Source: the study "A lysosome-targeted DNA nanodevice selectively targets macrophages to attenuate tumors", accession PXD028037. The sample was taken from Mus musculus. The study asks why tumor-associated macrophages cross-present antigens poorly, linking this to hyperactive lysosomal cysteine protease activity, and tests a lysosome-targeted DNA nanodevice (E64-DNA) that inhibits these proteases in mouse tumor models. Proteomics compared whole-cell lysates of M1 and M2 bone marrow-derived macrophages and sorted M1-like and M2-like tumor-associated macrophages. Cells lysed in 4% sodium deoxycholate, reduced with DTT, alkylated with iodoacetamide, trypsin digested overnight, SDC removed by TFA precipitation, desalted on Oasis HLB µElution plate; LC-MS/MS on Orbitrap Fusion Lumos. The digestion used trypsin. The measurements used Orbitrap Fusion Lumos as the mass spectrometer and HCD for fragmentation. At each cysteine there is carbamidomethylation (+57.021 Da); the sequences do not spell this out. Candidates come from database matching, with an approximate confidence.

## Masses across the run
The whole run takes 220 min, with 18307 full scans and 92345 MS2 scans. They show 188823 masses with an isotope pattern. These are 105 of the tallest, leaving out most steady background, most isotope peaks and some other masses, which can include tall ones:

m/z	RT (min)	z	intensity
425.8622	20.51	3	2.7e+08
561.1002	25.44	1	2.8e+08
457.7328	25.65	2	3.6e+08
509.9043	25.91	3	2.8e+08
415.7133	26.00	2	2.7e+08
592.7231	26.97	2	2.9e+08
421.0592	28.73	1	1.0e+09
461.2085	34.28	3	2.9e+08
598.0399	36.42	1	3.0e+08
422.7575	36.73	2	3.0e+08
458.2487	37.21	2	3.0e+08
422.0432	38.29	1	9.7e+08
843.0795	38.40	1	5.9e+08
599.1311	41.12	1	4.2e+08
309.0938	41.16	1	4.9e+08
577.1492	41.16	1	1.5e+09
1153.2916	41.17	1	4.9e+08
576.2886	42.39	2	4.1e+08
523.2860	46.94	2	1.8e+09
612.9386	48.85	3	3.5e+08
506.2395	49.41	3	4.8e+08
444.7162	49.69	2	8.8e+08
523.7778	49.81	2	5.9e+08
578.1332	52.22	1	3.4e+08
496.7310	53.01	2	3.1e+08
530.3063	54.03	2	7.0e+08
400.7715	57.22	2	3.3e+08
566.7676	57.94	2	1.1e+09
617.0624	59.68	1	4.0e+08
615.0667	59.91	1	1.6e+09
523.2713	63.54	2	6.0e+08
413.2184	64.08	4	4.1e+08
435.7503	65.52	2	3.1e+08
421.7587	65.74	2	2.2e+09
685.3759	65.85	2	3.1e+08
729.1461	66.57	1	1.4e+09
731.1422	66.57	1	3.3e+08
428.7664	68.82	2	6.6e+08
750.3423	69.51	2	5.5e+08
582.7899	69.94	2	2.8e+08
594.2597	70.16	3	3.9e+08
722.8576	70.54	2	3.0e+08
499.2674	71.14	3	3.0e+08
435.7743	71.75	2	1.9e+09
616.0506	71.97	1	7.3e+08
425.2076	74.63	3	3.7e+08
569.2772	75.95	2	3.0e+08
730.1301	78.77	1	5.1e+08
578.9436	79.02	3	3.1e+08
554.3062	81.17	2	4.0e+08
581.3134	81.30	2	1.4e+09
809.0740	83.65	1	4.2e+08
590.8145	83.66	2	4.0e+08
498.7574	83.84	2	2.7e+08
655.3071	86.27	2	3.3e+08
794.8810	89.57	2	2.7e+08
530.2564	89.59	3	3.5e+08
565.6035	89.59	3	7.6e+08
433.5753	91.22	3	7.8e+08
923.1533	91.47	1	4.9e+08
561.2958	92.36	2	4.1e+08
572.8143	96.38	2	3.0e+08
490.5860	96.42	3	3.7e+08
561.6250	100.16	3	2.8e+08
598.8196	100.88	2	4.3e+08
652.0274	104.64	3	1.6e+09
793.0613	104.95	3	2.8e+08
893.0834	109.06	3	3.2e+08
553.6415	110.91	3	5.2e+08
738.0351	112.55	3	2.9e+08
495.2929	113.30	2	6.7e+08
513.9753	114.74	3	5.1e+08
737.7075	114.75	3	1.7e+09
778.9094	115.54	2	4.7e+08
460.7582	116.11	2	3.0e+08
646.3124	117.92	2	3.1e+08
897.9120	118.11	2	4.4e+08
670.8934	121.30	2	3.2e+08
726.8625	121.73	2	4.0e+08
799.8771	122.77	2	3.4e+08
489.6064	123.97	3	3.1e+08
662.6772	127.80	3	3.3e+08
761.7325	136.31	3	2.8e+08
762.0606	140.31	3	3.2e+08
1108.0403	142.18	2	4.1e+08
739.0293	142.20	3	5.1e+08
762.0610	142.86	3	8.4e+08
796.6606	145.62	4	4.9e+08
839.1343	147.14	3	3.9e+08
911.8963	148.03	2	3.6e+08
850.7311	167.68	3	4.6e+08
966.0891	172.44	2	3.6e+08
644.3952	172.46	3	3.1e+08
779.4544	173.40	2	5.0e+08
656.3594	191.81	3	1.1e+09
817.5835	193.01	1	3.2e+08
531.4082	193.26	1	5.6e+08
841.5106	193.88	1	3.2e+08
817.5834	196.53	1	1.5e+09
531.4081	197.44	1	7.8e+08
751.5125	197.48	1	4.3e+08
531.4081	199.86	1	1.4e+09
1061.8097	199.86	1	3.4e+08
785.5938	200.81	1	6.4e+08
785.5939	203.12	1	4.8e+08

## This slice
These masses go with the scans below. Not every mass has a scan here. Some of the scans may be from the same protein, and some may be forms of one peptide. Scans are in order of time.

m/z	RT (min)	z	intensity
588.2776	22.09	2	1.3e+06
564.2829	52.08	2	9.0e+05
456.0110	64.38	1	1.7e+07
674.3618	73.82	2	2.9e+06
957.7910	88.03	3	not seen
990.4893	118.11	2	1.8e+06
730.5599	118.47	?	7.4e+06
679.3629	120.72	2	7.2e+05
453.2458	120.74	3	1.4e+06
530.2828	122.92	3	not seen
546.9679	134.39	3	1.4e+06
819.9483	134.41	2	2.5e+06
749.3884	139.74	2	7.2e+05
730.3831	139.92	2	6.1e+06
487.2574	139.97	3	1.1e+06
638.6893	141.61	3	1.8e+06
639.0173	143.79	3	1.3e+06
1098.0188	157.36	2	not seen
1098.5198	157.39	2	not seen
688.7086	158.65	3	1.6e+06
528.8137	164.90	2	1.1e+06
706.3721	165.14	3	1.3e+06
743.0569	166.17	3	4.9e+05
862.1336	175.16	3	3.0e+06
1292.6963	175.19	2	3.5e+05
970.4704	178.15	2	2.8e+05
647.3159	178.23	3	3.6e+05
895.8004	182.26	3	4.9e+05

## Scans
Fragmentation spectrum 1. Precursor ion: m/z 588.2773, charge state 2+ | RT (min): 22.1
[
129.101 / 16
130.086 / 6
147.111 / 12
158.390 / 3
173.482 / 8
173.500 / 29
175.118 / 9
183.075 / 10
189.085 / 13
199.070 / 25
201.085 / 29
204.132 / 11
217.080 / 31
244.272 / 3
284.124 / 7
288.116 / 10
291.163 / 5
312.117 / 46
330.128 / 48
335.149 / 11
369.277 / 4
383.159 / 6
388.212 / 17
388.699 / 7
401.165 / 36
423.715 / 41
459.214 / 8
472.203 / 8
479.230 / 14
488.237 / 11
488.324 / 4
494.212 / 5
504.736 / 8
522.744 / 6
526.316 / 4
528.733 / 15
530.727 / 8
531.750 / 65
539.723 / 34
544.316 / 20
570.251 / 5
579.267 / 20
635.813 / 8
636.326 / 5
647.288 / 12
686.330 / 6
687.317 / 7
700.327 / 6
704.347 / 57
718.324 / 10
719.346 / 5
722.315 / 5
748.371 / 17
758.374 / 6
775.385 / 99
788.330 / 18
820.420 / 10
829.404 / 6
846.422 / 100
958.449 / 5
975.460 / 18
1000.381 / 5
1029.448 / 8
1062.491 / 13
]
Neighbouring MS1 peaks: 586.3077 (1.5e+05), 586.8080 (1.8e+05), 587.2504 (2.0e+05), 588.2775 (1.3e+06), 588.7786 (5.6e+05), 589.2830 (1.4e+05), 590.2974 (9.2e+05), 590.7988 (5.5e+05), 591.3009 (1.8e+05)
What each peak is: 147.111 -> y1 | 204.132 -> y2 | 291.163 -> y3 | 388.212 -> y4 | 544.316 -> y5 | 704.347 -> y6 | 775.385 -> y7 | 846.422 -> y8 | 423.715 -> y8++ | 975.460 -> y9 | 488.237 -> y9++ | 1062.491 -> y10 | 531.750 -> y10++ | 201.085 -> b2 | 330.128 -> b3 | 401.165 -> b4 | 472.203 -> b5 | 788.330 -> b7 | 1029.448 -> b10 | 129.101 -> y1-H2O | 130.086 -> y1-NH3 | 686.330 -> y6-H2O | 687.317 -> y6-NH3 | 829.404 -> y8-NH3 | 479.230 -> y9-H2O++ | 522.744 -> y10-H2O++ | 183.075 -> b2-H2O | 312.117 -> b3-H2O | 383.159 -> b4-H2O | 579.267 -> prec-H2O++ | 189.085 -> internal SE-CO | 199.070 -> internal SE-H2O | 217.080 -> internal SE | 288.116 -> internal SEA | 459.214 -> internal AACR
Shortlist:
* [Acetyl]-ASEAACRPSGK | firm, 99%

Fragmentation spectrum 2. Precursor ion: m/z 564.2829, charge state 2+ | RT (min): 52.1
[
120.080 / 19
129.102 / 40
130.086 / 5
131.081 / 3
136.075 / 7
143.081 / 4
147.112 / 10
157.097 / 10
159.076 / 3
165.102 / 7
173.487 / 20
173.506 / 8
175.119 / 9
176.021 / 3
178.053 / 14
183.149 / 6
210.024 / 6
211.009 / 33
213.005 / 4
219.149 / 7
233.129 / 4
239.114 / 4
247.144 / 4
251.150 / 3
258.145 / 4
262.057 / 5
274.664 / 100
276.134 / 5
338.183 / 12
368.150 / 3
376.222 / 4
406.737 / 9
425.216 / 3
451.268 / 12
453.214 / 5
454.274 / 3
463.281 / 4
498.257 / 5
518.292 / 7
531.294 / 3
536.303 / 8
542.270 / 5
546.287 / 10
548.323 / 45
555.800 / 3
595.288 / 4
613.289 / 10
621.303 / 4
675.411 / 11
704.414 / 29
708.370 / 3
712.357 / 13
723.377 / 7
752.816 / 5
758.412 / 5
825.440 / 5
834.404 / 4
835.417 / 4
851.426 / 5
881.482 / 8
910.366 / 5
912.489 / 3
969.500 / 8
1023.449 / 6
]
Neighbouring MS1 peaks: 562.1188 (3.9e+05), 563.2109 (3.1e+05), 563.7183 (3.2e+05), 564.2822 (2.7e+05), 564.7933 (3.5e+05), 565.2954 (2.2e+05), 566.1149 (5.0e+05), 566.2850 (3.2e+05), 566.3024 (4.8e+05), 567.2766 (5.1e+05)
What each peak is: 147.112 -> y1 | 498.257 -> y4 | 613.289 -> y5 | 712.357 -> y6 | 825.440 -> y7 | 912.489 -> y8 | 969.500 -> y9 | 159.076 -> b2 | 129.102 -> y1-H2O | 130.086 -> y1-NH3 | 131.081 -> a2 | 136.075 -> imm Y
Shortlist:
* ASGSLVDTSYK | good, 90%

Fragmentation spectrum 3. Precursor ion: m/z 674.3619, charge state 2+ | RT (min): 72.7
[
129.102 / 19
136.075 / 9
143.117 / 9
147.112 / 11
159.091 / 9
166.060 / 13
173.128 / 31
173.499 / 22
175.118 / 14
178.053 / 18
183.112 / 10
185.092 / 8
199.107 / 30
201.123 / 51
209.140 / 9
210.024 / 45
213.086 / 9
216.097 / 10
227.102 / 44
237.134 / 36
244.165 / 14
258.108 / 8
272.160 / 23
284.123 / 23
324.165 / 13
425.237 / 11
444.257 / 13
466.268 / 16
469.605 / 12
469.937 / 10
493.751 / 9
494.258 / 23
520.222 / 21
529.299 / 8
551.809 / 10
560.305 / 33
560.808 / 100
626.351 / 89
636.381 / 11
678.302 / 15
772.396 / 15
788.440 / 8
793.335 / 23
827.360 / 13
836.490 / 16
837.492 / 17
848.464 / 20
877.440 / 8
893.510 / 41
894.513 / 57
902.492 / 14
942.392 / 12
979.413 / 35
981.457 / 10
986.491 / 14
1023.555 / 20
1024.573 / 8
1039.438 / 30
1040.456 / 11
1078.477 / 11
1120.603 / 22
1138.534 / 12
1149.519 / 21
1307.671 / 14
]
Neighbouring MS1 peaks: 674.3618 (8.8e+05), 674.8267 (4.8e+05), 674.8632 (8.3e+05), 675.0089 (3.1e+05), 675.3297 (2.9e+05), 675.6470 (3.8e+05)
What each peak is: 147.112 -> y1 | 244.165 -> y2 | 529.299 -> y5 | 626.351 -> y6 | 836.490 -> y8 | 893.510 -> y9 | 560.305 -> y11++ | 129.102 -> y1-H2O | 201.123 -> a2
Shortlist:
* EVPEGPIPPSTPK | firm, 99%

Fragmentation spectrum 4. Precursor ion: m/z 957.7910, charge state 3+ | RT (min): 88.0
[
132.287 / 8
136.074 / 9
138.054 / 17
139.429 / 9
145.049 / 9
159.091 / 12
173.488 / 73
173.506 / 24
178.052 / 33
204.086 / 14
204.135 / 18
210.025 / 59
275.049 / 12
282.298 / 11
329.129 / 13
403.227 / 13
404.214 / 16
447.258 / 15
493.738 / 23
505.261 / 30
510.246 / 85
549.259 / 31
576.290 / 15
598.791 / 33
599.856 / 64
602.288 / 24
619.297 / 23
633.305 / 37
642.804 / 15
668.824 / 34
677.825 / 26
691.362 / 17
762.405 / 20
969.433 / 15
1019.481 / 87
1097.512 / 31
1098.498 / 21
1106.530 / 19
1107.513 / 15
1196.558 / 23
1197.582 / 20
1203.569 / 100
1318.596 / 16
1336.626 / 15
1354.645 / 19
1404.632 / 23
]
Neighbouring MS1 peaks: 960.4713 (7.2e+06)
What each peak is: 204.135 -> y2 | 404.214 -> y4 | 505.261 -> y5 | 691.362 -> y7 | 762.405 -> y8 | 1019.481 -> y10 | 510.246 -> y10++ | 1106.530 -> y11 | 1203.569 -> y12 | 602.288 -> y12++ | 1404.632 -> y14 | 969.433 -> b8 | 1097.512 -> b9 | 549.259 -> b9++ | 1196.558 -> b10 | 598.791 -> b10++ | 1354.645 -> b12 | 677.825 -> b12++ | 633.305 -> b11-H2O++ | 1336.626 -> b12-H2O | 668.824 -> b12-H2O++ | 329.129 -> internal PCA | 159.091 -> imm W
Shortlist:
* LWTHTSDQQVSAISNPSPCASVTAEGK | firm, 99%

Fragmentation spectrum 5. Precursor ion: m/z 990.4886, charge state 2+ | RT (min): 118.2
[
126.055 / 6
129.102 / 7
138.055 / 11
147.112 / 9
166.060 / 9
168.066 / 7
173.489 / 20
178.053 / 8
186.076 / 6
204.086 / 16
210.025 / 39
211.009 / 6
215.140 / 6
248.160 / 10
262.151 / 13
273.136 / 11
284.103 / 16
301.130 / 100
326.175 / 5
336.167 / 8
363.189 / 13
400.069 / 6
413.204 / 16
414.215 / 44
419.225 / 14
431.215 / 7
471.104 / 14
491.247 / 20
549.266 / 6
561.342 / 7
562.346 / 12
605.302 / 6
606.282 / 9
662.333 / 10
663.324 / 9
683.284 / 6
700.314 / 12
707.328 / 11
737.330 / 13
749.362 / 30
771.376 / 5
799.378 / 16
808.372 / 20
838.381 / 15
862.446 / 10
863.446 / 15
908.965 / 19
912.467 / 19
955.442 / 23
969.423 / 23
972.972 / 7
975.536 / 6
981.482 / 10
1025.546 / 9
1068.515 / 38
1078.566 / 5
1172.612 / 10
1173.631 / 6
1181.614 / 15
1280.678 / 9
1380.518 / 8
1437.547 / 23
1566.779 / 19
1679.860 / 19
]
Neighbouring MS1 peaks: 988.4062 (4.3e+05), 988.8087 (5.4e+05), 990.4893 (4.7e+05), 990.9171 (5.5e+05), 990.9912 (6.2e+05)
What each peak is: 147.112 -> y1 | 363.189 -> y3 | 491.247 -> y5 | 606.282 -> y6 | 707.328 -> y7 | 808.372 -> y8 | 955.442 -> y9 | 1068.515 -> y10 | 1181.614 -> y11 | 1280.678 -> y12 | 1566.779 -> y15 | 1679.860 -> y16 | 908.965 -> y17++ | 301.130 -> b2 | 414.215 -> b3 | 700.314 -> b6 | 799.378 -> b7 | 912.467 -> b8 | 1025.546 -> b9 | 1172.612 -> b10 | 129.102 -> y1-H2O | 683.284 -> b6-NH3 | 273.136 -> a2 | 981.482 -> prec-H2O++
Shortlist:
* YHLGNDVILFTTDGASEK | firm, 99%

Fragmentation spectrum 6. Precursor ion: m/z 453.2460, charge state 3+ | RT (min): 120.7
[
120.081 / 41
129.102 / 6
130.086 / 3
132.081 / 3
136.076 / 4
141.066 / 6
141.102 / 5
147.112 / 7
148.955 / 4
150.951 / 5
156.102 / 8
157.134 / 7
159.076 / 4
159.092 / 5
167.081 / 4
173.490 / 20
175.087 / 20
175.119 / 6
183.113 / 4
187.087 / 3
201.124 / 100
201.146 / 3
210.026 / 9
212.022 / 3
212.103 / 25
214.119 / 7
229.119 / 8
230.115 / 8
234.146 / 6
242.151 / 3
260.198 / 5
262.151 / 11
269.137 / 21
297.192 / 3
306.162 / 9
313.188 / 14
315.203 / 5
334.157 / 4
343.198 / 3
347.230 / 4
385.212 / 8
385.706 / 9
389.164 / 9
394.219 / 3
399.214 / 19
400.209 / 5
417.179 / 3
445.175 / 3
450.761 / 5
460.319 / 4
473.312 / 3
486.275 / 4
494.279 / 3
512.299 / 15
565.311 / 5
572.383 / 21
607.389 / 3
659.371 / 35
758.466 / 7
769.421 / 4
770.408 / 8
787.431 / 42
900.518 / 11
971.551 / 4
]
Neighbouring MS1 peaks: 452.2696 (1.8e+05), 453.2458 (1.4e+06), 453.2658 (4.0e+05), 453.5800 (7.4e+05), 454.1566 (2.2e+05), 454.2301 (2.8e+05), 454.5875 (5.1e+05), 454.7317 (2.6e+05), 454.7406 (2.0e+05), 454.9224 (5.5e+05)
What each peak is: 175.119 -> y1 | 262.151 -> y2 | 399.214 -> y3 | 512.299 -> y4 | 659.371 -> y5 | 787.431 -> y6 | 394.219 -> y6++ | 900.518 -> y7 | 450.761 -> y7++ | 971.551 -> y8 | 486.275 -> y8++ | 565.311 -> y10++ | 229.119 -> b2 | 494.279 -> y4-H2O | 769.421 -> y6-H2O | 770.408 -> y6-NH3 | 385.212 -> y6-H2O++ | 385.706 -> y6-NH3++ | 201.124 -> a2 | 141.066 -> internal GT-H2O | 159.076 -> internal GT | 212.103 -> internal GTA-H2O | 230.115 -> internal GTA | 242.151 -> internal IQ | 313.188 -> internal AIQ | 343.198 -> internal IGTA | 120.081 -> imm F
Shortlist:
* DIGTAIQFLHSR | firm, 99%

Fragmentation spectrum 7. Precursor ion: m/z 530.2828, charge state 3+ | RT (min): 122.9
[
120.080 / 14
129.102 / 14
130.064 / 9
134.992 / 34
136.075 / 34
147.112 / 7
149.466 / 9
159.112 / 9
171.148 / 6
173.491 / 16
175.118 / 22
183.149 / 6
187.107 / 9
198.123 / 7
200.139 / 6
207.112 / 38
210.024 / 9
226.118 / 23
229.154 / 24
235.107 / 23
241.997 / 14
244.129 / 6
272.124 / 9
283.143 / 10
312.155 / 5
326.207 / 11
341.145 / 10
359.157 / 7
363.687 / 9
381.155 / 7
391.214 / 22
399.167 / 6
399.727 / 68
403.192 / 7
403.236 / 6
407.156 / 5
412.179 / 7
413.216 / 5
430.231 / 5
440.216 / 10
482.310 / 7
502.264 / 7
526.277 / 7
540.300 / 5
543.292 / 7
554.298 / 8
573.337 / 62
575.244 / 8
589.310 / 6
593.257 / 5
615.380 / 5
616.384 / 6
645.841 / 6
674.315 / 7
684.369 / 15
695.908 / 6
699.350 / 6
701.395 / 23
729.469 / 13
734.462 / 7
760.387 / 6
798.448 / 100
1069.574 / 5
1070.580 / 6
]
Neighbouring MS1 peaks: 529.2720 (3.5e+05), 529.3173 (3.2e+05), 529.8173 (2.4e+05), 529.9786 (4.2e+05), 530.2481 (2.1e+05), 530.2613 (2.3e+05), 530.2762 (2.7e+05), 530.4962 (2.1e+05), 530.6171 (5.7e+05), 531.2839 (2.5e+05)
What each peak is: 175.118 -> y1 | 403.236 -> y3 | 573.337 -> y5 | 701.395 -> y6 | 798.448 -> y7 | 399.727 -> y7++ | 1069.574 -> y10 | 235.107 -> b2 | 684.369 -> y6-NH3 | 391.214 -> y7-NH3++ | 526.277 -> y10-H2O++ | 403.192 -> b4-H2O | 502.264 -> b5-H2O | 674.315 -> b7-H2O | 207.112 -> a2 | 159.112 -> internal VS-CO | 187.107 -> internal VS | 198.123 -> internal PQ-CO | 226.118 -> internal PQ | 272.124 -> internal VDG | 283.143 -> internal PQG | 359.157 -> internal SVDG | 136.075 -> imm Y | 1070.580 -> y10 iso1
Shortlist:
* AYVSVDGVPQGILDR | firm, 99%

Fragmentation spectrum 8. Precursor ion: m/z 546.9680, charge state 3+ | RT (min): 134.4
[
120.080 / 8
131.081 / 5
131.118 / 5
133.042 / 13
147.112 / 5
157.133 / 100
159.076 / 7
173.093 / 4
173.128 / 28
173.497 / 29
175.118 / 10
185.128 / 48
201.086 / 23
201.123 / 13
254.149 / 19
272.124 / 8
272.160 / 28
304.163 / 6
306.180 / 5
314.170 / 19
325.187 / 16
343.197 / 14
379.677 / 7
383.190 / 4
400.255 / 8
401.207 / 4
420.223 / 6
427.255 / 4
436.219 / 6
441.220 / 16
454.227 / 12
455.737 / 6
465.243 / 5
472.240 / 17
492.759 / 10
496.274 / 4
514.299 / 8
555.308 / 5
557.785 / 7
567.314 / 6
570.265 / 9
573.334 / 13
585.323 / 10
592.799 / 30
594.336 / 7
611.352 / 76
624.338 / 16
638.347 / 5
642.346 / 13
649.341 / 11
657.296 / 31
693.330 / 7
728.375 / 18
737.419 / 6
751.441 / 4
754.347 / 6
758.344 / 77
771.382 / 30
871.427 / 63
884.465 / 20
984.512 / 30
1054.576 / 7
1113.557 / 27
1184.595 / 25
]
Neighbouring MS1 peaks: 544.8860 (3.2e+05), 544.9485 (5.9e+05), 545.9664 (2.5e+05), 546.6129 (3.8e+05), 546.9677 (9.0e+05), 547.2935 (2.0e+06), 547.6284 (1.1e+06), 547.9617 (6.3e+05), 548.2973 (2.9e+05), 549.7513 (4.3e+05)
What each peak is: 147.112 -> y1 | 400.255 -> y4 | 514.299 -> y5 | 611.352 -> y6 | 306.180 -> y6++ | 771.382 -> y7 | 884.465 -> y8 | 1054.576 -> y10 | 201.123 -> b2 | 272.160 -> b3 | 401.207 -> b4 | 472.240 -> b5 | 585.323 -> b6 | 642.346 -> b7 | 754.347 -> y7-NH3 | 254.149 -> b3-H2O | 383.190 -> b4-H2O | 454.227 -> b5-H2O | 567.314 -> b6-H2O | 624.338 -> b7-H2O | 737.419 -> b8-H2O | 173.128 -> a2 | 272.124 -> internal AEA | 314.170 -> internal EAL | 465.243 -> internal PNGPV | 133.042 -> imm C(cam)
Shortlist:
* TVAEALGILCPNGPVK | firm, 99%
Probably mixed in: ALSAIAELLTSEHER/3 at m/z 547.29, with 175.118 -> y1 | 185.128 -> b2 | 304.163 -> y2 | 343.197 -> b4 | 441.220 -> y3 | 570.265 -> y4 | 657.296 -> y5 | 758.344 -> y6 | 871.427 -> y7 | 984.512 -> y8 | 1113.557 -> y9 | 1184.595 -> y10

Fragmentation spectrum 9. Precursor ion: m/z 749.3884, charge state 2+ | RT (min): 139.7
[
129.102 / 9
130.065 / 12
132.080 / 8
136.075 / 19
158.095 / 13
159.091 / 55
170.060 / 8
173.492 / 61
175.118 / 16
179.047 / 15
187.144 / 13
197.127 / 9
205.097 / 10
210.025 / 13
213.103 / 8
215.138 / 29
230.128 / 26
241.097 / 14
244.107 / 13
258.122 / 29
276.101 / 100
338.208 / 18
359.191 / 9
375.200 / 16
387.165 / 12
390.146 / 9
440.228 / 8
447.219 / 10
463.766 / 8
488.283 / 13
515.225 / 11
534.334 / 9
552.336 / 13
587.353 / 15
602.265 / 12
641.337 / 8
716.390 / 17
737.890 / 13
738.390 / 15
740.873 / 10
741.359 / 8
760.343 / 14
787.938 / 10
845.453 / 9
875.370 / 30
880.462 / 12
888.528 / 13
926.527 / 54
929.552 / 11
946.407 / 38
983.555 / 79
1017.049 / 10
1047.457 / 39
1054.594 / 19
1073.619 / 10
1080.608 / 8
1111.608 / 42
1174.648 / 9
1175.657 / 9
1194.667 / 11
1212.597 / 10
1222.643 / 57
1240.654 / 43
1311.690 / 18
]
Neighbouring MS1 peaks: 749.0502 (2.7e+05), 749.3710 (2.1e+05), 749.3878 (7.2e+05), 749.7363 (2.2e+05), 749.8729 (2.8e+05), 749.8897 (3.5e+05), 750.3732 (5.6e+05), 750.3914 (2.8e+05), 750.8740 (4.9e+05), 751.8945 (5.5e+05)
What each peak is: 175.118 -> y1 | 375.200 -> y3 | 488.283 -> y4 | 587.353 -> y5 | 716.390 -> y6 | 926.527 -> y8 | 463.766 -> y8++ | 983.555 -> y9 | 1054.594 -> y10 | 1111.608 -> y11 | 1240.654 -> y12 | 1311.690 -> y13 | 258.122 -> b2 | 387.165 -> b3 | 515.225 -> b5 | 158.095 -> y1-NH3 | 1222.643 -> y12-H2O | 230.128 -> a2 | 740.873 -> prec-NH3++ | 552.336 -> internal PLEVL | 159.091 -> imm W
Shortlist:
* WAEGAGPLEVLAER | firm, 99%

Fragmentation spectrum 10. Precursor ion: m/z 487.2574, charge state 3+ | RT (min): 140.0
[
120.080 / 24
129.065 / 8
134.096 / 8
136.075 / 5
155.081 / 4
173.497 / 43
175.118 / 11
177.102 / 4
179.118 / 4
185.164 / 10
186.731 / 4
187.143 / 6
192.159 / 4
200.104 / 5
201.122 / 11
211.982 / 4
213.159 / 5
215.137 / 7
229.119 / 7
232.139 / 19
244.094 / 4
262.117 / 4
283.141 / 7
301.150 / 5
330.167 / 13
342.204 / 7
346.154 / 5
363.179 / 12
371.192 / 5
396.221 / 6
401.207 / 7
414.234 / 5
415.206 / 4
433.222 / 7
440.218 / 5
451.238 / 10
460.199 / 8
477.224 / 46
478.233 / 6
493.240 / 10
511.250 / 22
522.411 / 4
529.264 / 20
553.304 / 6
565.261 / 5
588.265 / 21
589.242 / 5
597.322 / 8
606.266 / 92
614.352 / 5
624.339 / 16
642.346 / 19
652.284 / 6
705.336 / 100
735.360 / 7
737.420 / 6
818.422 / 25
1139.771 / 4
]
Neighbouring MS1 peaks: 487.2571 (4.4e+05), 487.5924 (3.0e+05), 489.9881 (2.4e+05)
What each peak is: 175.118 -> y1 | 232.139 -> y2 | 363.179 -> y3 | 477.224 -> y4 | 606.266 -> y5 | 705.336 -> y6 | 818.422 -> y7 | 129.065 -> b2 | 200.104 -> b3 | 301.150 -> b4 | 414.234 -> b5 | 529.264 -> b6 | 642.346 -> b7 | 346.154 -> y3-NH3 | 460.199 -> y4-NH3 | 588.265 -> y5-H2O | 589.242 -> y5-NH3 | 401.207 -> y7-NH3++ | 283.141 -> b4-H2O | 396.221 -> b5-H2O | 511.250 -> b6-H2O | 624.339 -> b7-H2O | 737.420 -> b8-H2O | 614.352 -> a7 | 185.164 -> internal LV-CO | 187.143 -> internal TL-CO | 201.122 -> internal LD-CO | 213.159 -> internal LV | 215.137 -> internal TL | 229.119 -> internal LD | 244.094 -> internal EN | 330.167 -> internal TLD | 342.204 -> internal LDI
Shortlist:
* AGATLDILVENMGR | firm, 99%

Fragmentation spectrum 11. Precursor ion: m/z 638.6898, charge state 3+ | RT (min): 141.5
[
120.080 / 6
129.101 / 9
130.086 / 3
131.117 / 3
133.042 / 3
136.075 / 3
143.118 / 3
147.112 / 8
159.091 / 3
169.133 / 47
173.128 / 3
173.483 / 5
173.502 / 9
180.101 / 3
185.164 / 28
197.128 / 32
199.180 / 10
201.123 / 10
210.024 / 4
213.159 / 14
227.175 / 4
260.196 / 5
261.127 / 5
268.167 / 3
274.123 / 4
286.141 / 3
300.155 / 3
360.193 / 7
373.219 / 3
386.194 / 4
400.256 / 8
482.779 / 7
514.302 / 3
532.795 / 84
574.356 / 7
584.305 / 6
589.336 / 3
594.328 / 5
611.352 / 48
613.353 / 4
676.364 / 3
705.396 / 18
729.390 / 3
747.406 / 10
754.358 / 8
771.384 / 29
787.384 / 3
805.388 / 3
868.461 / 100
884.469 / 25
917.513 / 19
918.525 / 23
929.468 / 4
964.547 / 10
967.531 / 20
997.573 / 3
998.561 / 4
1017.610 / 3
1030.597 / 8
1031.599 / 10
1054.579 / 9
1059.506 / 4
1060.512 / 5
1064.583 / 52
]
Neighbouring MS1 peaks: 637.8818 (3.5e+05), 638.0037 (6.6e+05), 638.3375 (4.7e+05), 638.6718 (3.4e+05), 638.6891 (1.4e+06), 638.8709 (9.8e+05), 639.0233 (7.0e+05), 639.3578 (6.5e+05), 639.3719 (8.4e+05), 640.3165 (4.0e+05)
Relative to scan 8, the neutral mass is about 275.17 Da heavier. The peaks in common include that scan's y1, y4, y5, y6, y7, y8 and y10. Shifted by that mass: scan 8's b4 to 676.364 (b6 here), b5 to 747.406 (b7 here), b7 to 917.513 (b9 here).
What each peak is: 147.112 -> y1 | 400.256 -> y4 | 514.302 -> y5 | 611.352 -> y6 | 771.384 -> y7 | 386.194 -> y7++ | 884.469 -> y8 | 1054.579 -> y10 | 676.364 -> b6 | 747.406 -> b7 | 917.513 -> b9 | 1030.597 -> b10 | 129.101 -> y1-H2O | 130.086 -> y1-NH3 | 594.328 -> y6-NH3 | 754.358 -> y7-NH3 | 360.193 -> b3-NH3 | 729.390 -> b7-H2O | 300.155 -> internal VAE | 120.080 -> imm F | 133.042 -> imm C(cam) | 1031.599 -> b10 iso1
Shortlist:
* FKTVAEALGILCPNGPVK | firm, 99%
Probably mixed in: VLPVYMNSLLK/2 at m/z 638.87, with 213.159 -> b2 | 260.196 -> y2 | 574.356 -> y5 | 705.396 -> y6 | 868.461 -> y7 | 967.531 -> y8 | 1064.583 -> y9

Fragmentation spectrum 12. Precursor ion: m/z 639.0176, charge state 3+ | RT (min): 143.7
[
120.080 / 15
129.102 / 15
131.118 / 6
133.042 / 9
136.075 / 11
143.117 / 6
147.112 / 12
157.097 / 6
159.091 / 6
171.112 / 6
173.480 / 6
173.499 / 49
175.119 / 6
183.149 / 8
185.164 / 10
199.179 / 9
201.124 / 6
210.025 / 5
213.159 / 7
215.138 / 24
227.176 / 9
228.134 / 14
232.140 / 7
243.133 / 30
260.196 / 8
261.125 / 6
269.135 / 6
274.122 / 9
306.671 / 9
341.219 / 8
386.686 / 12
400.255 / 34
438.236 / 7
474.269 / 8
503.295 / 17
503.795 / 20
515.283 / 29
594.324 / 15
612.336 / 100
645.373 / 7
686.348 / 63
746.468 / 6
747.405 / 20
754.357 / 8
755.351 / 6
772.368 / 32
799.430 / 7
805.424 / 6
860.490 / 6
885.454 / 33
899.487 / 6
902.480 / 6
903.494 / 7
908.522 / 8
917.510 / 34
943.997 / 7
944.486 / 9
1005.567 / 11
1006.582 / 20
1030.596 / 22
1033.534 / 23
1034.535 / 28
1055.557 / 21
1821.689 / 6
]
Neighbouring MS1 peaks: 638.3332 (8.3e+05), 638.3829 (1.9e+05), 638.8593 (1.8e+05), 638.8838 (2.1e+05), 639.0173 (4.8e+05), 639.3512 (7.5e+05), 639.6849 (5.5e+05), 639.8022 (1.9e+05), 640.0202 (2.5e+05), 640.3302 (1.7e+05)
Relative to scan 11, this peptide measures about 0.98 Da heavier. Recurring here: that scan's b7, b9, b10, y1 and y4. Shifted by that mass, divided by the ion's charge: scan 11's y5 to 515.283, y6 to 612.336, y7 to 772.368, y7++ to 386.686, y8 to 885.454.
What each peak is: 147.112 -> y1 | 400.255 -> y4 | 515.283 -> y5 | 612.336 -> y6 | 306.671 -> y6++ | 772.368 -> y7 | 386.686 -> y7++ | 885.454 -> y8 | 1055.557 -> y10 | 747.405 -> b7 | 860.490 -> b8 | 917.510 -> b9 | 1030.596 -> b10 | 129.102 -> y1-H2O | 143.117 -> internal VA-CO | 171.112 -> internal VA | 199.179 -> internal IL-CO | 201.124 -> internal TV | 227.176 -> internal IL | 274.122 -> internal LC | 120.080 -> imm F | 133.042 -> imm C(cam)
Shortlist:
* FKTVAEALGILCPN[Deamidated]GPVK | firm, 99%

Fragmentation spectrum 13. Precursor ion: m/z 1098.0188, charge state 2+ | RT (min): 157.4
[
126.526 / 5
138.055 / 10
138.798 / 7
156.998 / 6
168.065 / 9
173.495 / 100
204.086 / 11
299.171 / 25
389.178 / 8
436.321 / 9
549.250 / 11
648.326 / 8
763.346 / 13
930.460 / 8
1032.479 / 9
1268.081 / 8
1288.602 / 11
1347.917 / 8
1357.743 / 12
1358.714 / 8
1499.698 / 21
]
What each peak is: 549.250 -> y5 | 648.326 -> y6 | 763.346 -> y7 | 1288.602 -> y11 | 1499.698 -> y13 | 299.171 -> b3 | 1032.479 -> y18-H2O++
Shortlist:
* LGQYSFPNPEWLDVSEDAK | good, 90%

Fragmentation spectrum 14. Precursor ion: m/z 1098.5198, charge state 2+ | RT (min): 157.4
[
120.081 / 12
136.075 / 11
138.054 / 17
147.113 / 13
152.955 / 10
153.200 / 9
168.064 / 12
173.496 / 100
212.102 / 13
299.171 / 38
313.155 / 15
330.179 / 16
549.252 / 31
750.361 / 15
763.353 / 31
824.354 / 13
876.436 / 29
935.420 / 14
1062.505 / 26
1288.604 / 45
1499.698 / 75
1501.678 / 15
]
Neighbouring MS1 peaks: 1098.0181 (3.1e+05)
What each peak is: 147.113 -> y1 | 549.252 -> y5 | 763.353 -> y7 | 876.436 -> y8 | 1062.505 -> y9 | 1288.604 -> y11 | 1499.698 -> y13 | 750.361 -> y13++ | 299.171 -> b3 | 212.102 -> internal PN | 120.081 -> imm F | 136.075 -> imm Y
Shortlist:
* LGQYSFPNPEWLDVSEDAK with an M+1 precursor | good, 90%

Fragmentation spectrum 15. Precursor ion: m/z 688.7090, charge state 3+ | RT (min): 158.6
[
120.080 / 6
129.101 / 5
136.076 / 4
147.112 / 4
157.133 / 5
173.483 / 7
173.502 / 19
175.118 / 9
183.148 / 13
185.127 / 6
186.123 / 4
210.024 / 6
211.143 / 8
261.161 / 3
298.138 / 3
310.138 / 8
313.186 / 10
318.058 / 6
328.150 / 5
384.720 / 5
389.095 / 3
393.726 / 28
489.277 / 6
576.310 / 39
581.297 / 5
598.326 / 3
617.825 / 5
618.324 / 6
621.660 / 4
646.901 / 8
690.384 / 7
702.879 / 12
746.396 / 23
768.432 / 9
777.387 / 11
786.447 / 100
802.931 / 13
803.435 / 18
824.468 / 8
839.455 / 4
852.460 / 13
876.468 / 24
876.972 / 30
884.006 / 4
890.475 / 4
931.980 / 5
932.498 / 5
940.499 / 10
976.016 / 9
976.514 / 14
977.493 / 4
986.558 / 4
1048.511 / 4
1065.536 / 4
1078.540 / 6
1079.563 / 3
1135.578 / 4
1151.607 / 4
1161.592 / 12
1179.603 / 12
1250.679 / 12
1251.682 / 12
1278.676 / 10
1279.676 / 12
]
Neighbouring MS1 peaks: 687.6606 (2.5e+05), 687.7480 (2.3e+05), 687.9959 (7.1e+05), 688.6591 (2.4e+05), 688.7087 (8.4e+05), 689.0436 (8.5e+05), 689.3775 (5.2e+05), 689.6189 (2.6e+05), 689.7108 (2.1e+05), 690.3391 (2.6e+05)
What each peak is: 175.118 -> y1 | 489.277 -> y4 | 576.310 -> y5 | 786.447 -> y7 | 393.726 -> y7++ | 986.558 -> y9 | 617.825 -> y11++ | 702.879 -> y13++ | 746.396 -> y14++ | 802.931 -> y15++ | 876.468 -> y16++ | 940.499 -> y17++ | 976.016 -> y18++ | 185.127 -> b2 | 313.186 -> b3 | 1078.540 -> b10 | 1179.603 -> b11 | 1278.676 -> b12 | 768.432 -> y7-H2O | 384.720 -> y7-H2O++ | 931.980 -> y17-NH3++ | 1161.592 -> b11-H2O | 157.133 -> a2 | 1151.607 -> a11 | 1250.679 -> a12 | 183.148 -> internal IP-CO | 211.143 -> internal IP | 261.161 -> internal FL | 120.080 -> imm F | 618.324 -> y11++ iso1 | 803.435 -> y15++ iso1 | 876.972 -> y16++ iso1 | 976.514 -> y18++ iso1 | 1251.682 -> a12 iso1 | 1279.676 -> b12 iso1
Shortlist:
* IAQFLSGIPETVPLSTVNR plus a sodium ion in place of a proton (+21.982 Da), site not determined | good, 90%

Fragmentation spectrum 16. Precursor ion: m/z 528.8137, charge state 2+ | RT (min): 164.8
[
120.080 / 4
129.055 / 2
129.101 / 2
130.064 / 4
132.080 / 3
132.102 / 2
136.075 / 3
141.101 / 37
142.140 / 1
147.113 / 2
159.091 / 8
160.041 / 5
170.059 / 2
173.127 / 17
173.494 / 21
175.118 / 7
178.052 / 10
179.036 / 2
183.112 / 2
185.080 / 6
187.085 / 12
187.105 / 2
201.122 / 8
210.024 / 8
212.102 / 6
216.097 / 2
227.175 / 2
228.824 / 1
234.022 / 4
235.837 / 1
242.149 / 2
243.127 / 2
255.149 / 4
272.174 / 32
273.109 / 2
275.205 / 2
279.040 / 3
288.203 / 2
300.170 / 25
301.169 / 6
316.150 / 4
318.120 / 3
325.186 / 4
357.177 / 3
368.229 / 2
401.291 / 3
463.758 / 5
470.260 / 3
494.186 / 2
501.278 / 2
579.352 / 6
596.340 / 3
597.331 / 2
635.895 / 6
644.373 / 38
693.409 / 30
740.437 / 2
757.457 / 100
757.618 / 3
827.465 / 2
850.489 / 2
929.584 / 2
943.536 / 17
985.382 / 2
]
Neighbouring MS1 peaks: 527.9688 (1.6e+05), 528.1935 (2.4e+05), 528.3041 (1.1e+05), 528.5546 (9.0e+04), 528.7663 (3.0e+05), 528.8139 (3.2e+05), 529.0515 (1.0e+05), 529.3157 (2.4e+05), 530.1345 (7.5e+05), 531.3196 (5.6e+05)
What each peak is: 175.118 -> y1 | 288.203 -> y2 | 401.291 -> y3 | 644.373 -> y5 | 757.457 -> y6 | 943.536 -> y7 | 300.170 -> b2 | 740.437 -> y6-NH3 | 463.758 -> y7-NH3++ | 272.174 -> a2 | 227.175 -> internal LL | 242.149 -> internal QL | 357.177 -> internal LDQ | 470.260 -> internal LDQL | 159.091 -> imm W
Shortlist:
* LWLDQLLR | firm, 99%

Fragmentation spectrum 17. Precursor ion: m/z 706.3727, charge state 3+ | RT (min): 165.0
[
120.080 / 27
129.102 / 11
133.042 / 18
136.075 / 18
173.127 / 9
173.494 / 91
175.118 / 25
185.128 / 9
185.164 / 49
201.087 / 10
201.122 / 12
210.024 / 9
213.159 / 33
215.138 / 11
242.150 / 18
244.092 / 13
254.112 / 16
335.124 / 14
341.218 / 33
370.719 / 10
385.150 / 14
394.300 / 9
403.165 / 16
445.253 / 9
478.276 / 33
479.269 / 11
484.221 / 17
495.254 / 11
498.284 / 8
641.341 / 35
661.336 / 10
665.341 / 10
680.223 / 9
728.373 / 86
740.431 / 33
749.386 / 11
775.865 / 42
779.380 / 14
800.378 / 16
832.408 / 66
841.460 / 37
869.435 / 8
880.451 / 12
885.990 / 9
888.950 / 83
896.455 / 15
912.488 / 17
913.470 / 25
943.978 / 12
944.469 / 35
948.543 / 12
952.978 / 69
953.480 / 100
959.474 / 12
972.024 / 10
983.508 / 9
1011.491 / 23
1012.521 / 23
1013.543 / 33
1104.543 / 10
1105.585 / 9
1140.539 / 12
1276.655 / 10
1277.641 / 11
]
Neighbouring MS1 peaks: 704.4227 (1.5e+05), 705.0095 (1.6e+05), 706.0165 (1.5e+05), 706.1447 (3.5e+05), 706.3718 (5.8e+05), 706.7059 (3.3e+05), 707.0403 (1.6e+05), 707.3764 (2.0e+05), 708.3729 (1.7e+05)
What each peak is: 832.408 -> y15++ | 888.950 -> y16++ | 952.978 -> y17++ | 213.159 -> b2 | 341.218 -> b3 | 129.102 -> y1-H2O | 943.978 -> y17-H2O++ | 944.469 -> y17-NH3++ | 912.488 -> b8-NH3 | 185.164 -> a2 | 953.480 -> y17++ iso1
Shortlist:
* VLQLM[Oxidation]NLTDSRLAQAGNEK | tentative, 40%

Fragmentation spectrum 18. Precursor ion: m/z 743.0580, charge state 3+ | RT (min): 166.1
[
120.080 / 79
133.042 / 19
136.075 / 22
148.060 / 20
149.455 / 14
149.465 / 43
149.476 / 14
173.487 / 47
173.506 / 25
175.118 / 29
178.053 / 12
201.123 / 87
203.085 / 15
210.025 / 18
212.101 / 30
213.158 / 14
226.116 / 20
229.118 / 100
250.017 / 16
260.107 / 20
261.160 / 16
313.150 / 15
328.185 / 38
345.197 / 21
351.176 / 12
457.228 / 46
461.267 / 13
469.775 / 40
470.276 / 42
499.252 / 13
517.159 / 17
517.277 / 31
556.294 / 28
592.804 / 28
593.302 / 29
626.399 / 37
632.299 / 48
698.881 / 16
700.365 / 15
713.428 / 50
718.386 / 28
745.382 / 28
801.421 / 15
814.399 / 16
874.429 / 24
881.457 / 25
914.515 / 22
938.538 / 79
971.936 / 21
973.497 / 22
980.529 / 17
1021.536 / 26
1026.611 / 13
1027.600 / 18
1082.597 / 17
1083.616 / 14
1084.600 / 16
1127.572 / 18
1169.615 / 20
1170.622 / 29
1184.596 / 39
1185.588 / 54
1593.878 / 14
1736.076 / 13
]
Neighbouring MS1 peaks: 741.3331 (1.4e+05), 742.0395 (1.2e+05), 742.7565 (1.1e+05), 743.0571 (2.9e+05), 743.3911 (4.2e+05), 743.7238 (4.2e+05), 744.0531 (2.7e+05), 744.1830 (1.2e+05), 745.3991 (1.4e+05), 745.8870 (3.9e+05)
What each peak is: 175.118 -> y1 | 626.399 -> y5 | 713.428 -> y6 | 938.538 -> y8 | 469.775 -> y8++ | 1082.597 -> y10 | 1169.615 -> y11 | 203.085 -> b2 | 260.107 -> b3 | 700.365 -> b7 | 814.399 -> b8 | 461.267 -> y8-NH3++ | 1127.572 -> b11-H2O | 1184.596 -> b12-H2O | 313.150 -> internal SPQ | 328.185 -> internal LDV | 120.080 -> imm F | 470.276 -> y8++ iso1 | 1170.622 -> y11 iso1
Shortlist:
* MAGILDVNPFSGSPQSPQLIR | firm, 99%

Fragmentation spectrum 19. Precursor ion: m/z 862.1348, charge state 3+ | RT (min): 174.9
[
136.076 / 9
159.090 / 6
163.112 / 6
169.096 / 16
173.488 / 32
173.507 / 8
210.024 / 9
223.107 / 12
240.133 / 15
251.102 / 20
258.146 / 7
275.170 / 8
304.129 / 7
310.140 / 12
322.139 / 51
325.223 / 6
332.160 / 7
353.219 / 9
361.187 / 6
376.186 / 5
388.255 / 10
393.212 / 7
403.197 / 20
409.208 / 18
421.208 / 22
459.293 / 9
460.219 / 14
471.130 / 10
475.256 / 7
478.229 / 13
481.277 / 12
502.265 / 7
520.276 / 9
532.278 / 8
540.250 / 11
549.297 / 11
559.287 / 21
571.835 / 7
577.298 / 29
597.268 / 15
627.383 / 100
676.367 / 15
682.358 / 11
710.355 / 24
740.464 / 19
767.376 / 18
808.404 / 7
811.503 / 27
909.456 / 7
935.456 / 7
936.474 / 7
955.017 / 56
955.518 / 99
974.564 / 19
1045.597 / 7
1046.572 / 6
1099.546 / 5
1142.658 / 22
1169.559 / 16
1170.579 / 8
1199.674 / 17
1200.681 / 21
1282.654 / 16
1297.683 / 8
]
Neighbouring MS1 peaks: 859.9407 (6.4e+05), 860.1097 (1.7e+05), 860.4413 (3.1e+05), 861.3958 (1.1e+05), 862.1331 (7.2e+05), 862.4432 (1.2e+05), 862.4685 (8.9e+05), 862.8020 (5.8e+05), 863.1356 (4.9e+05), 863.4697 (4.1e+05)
What each peak is: 275.170 -> y2 | 388.255 -> y3 | 459.293 -> y4 | 627.383 -> y6 | 740.464 -> y7 | 811.503 -> y8 | 974.564 -> y9 | 1045.597 -> y10 | 1142.658 -> y11 | 571.835 -> y11++ | 1199.674 -> y12 | 955.017 -> y19++ | 251.102 -> b2 | 322.139 -> b3 | 421.208 -> b4 | 520.276 -> b5 | 577.298 -> b6 | 676.367 -> b7 | 258.146 -> y2-NH3 | 304.129 -> b3-H2O | 403.197 -> b4-H2O | 502.265 -> b5-H2O | 559.287 -> b6-H2O | 223.107 -> a2 | 393.212 -> a4 | 169.096 -> internal PA | 240.133 -> internal PAA | 310.140 -> internal PPD | 332.160 -> internal PAY | 353.219 -> internal VGVP | 409.208 -> internal VPPD | 481.277 -> internal PAALQ | 540.250 -> internal PPDVM | 597.268 -> internal PPDVMG | 136.076 -> imm Y | 955.518 -> y19++ iso1 | 1200.681 -> y12 iso1
Shortlist:
* SYAVVGVPPDVMGIGPAYAIPAALQK | firm, 99%

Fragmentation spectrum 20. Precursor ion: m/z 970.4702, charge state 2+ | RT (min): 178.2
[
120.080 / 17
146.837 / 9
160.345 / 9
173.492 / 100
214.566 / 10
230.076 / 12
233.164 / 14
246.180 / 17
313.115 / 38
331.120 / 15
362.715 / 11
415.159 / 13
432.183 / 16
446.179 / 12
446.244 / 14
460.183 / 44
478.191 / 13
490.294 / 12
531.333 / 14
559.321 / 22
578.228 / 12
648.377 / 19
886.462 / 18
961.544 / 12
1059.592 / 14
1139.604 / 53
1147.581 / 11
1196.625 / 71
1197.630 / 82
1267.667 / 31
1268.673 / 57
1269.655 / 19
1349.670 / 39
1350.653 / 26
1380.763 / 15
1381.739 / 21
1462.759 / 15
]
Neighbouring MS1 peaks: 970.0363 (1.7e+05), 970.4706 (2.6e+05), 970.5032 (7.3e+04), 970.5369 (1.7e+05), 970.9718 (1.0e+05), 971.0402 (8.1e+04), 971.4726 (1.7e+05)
What each peak is: 246.180 -> y2 | 648.377 -> y6 | 961.544 -> y9 | 1147.581 -> y11 | 1349.670 -> y13 | 1462.759 -> y14 | 230.076 -> b3 | 331.120 -> b4 | 478.191 -> b5 | 313.115 -> b4-H2O | 460.183 -> b5-H2O | 120.080 -> imm F
Shortlist:
* DGGTFISDADDVVSAMIVK | good, 90%

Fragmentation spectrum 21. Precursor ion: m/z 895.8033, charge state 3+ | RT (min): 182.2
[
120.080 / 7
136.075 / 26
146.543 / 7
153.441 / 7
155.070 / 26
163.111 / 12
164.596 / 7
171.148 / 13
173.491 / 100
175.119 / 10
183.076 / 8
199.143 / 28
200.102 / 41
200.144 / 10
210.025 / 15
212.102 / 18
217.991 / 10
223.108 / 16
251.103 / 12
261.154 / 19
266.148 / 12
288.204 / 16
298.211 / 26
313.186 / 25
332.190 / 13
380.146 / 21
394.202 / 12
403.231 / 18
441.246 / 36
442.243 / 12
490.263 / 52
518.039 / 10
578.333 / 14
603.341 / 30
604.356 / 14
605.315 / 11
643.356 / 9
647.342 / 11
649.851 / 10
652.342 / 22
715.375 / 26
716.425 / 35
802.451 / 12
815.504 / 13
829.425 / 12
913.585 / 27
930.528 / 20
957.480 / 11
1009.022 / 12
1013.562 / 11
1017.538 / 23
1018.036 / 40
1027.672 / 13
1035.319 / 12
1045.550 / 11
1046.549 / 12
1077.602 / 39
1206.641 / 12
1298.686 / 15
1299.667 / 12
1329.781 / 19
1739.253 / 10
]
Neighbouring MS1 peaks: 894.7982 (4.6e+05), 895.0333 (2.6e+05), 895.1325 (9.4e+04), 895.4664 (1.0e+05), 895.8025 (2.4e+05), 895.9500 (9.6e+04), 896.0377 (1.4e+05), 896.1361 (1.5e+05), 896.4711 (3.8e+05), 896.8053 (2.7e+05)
What each peak is: 261.154 -> y3 | 332.190 -> y4 | 403.231 -> y5 | 490.263 -> y6 | 603.341 -> y7 | 716.425 -> y8 | 815.504 -> y9 | 930.528 -> y10 | 1077.602 -> y11 | 1206.641 -> y12 | 1017.538 -> y20++ | 200.102 -> b2 | 313.186 -> b3 | 441.246 -> b4 | 652.342 -> b6 | 1045.550 -> b10 | 1009.022 -> y20-NH3++ | 183.076 -> b2-NH3 | 829.425 -> b8-NH3 | 1298.686 -> b13-H2O | 1299.667 -> b13-NH3 | 212.102 -> internal PN | 223.108 -> internal SY-CO | 251.103 -> internal SY | 380.146 -> internal SYE | 578.333 -> internal PPAQLA | 120.080 -> imm F | 136.075 -> imm Y | 1018.036 -> y20++ iso1 | 1046.549 -> b10 iso1
Shortlist:
* AQLQPNPPAQLASYEFDVLISAAGGK | firm, 99%

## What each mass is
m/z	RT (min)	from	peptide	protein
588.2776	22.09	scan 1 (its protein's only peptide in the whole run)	[Acetyl]-ASEAACRPSGK	a variant or close relative of Il1rn (rests on one peptide)
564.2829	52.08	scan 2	ASGSLVDTSYK	Ndc1
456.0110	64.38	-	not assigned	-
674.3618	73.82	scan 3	EVPEGPIPPSTPK	Glb1
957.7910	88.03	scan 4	LWTHTSDQQVSAISNPSPCASVTAEGK	Ndc1
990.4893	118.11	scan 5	YHLGNDVILFTTDGASEK	Glb1
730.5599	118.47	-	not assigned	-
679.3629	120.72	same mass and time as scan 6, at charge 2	DIGTAIQFLHSR	Mapkapk3
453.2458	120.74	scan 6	DIGTAIQFLHSR	Mapkapk3
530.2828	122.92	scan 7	AYVSVDGVPQGILDR	Glb1
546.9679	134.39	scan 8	TVAEALGILCPNGPVK	Glb1
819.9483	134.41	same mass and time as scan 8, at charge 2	TVAEALGILCPNGPVK	Glb1
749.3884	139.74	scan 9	WAEGAGPLEVLAER	Mical1
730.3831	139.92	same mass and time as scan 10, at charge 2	AGATLDILVENMGR	Glb1
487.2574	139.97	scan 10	AGATLDILVENMGR	Glb1
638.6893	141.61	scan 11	FKTVAEALGILCPNGPVK	Glb1
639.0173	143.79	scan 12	FKTVAEALGILCPN[Deamidated]GPVK	Glb1
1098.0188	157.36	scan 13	LGQYSFPNPEWLDVSEDAK	Mapkapk3
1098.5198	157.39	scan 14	LGQYSFPNPEWLDVSEDAK with an M+1 precursor	Mapkapk3
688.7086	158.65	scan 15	IAQFLSGIPETVPLSTVNR + a sodium ion in place of a proton (+21.982 Da) (site open)	Acaa1a (or a close relative)
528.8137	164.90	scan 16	LWLDQLLR	Mical1
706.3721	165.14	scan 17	VLQLM[Oxidation]NLTDSRLAQAGNEK (only a guess)	Xpo7, if the peptide is right
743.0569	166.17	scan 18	MAGILDVNPFSGSPQSPQLIR	Ndc1
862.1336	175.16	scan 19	SYAVVGVPPDVMGIGPAYAIPAALQK	Acaa1a (or a close relative)
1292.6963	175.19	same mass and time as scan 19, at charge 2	SYAVVGVPPDVMGIGPAYAIPAALQK	Acaa1a (or a close relative)
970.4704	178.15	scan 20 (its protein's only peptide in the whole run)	DGGTFISDADDVVSAMIVK	Iws1 (rests on one peptide)
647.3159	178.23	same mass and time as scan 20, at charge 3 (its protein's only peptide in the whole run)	DGGTFISDADDVVSAMIVK	Iws1 (rests on one peptide)
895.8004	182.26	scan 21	AQLQPNPPAQLASYEFDVLISAAGGK	Mical1

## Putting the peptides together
- Scans 2, 4 and 18: 3 peptides of Nucleoporin NDC1 (Ndc1, Q8VCB1). These scans cover residues 458-478, 483-509 and 617-627 of its 673 residues.
- Scans 3, 5, 7, 8, 10, 11 and 12: 6 peptides of Beta-galactosidase (Glb1, P23780). These scans cover residues 210-227, 360-372, 383-400, 445-459 and 471-484 of its 647 residues.
- Scans 6, 13 and 14: 2 peptides of MAP kinase-activated protein kinase 3 (Mapkapk3, Q3UMW7). These scans cover residues 151-162 and 262-280 of its 384 residues.
- Scans 9, 16 and 21: 3 peptides of [F-actin]-monooxygenase MICAL1 (Mical1, Q8VDP3). These scans cover residues 196-221, 423-436 and 956-963 of its 1048 residues.
- Scans 15 and 19: 2 peptides of 3-ketoacyl-CoA thiolase A, peroxisomal (Acaa1a, Q921H8). These scans cover residues 103-121 and 306-331 of its 424 residues. Each could also come from a close relative.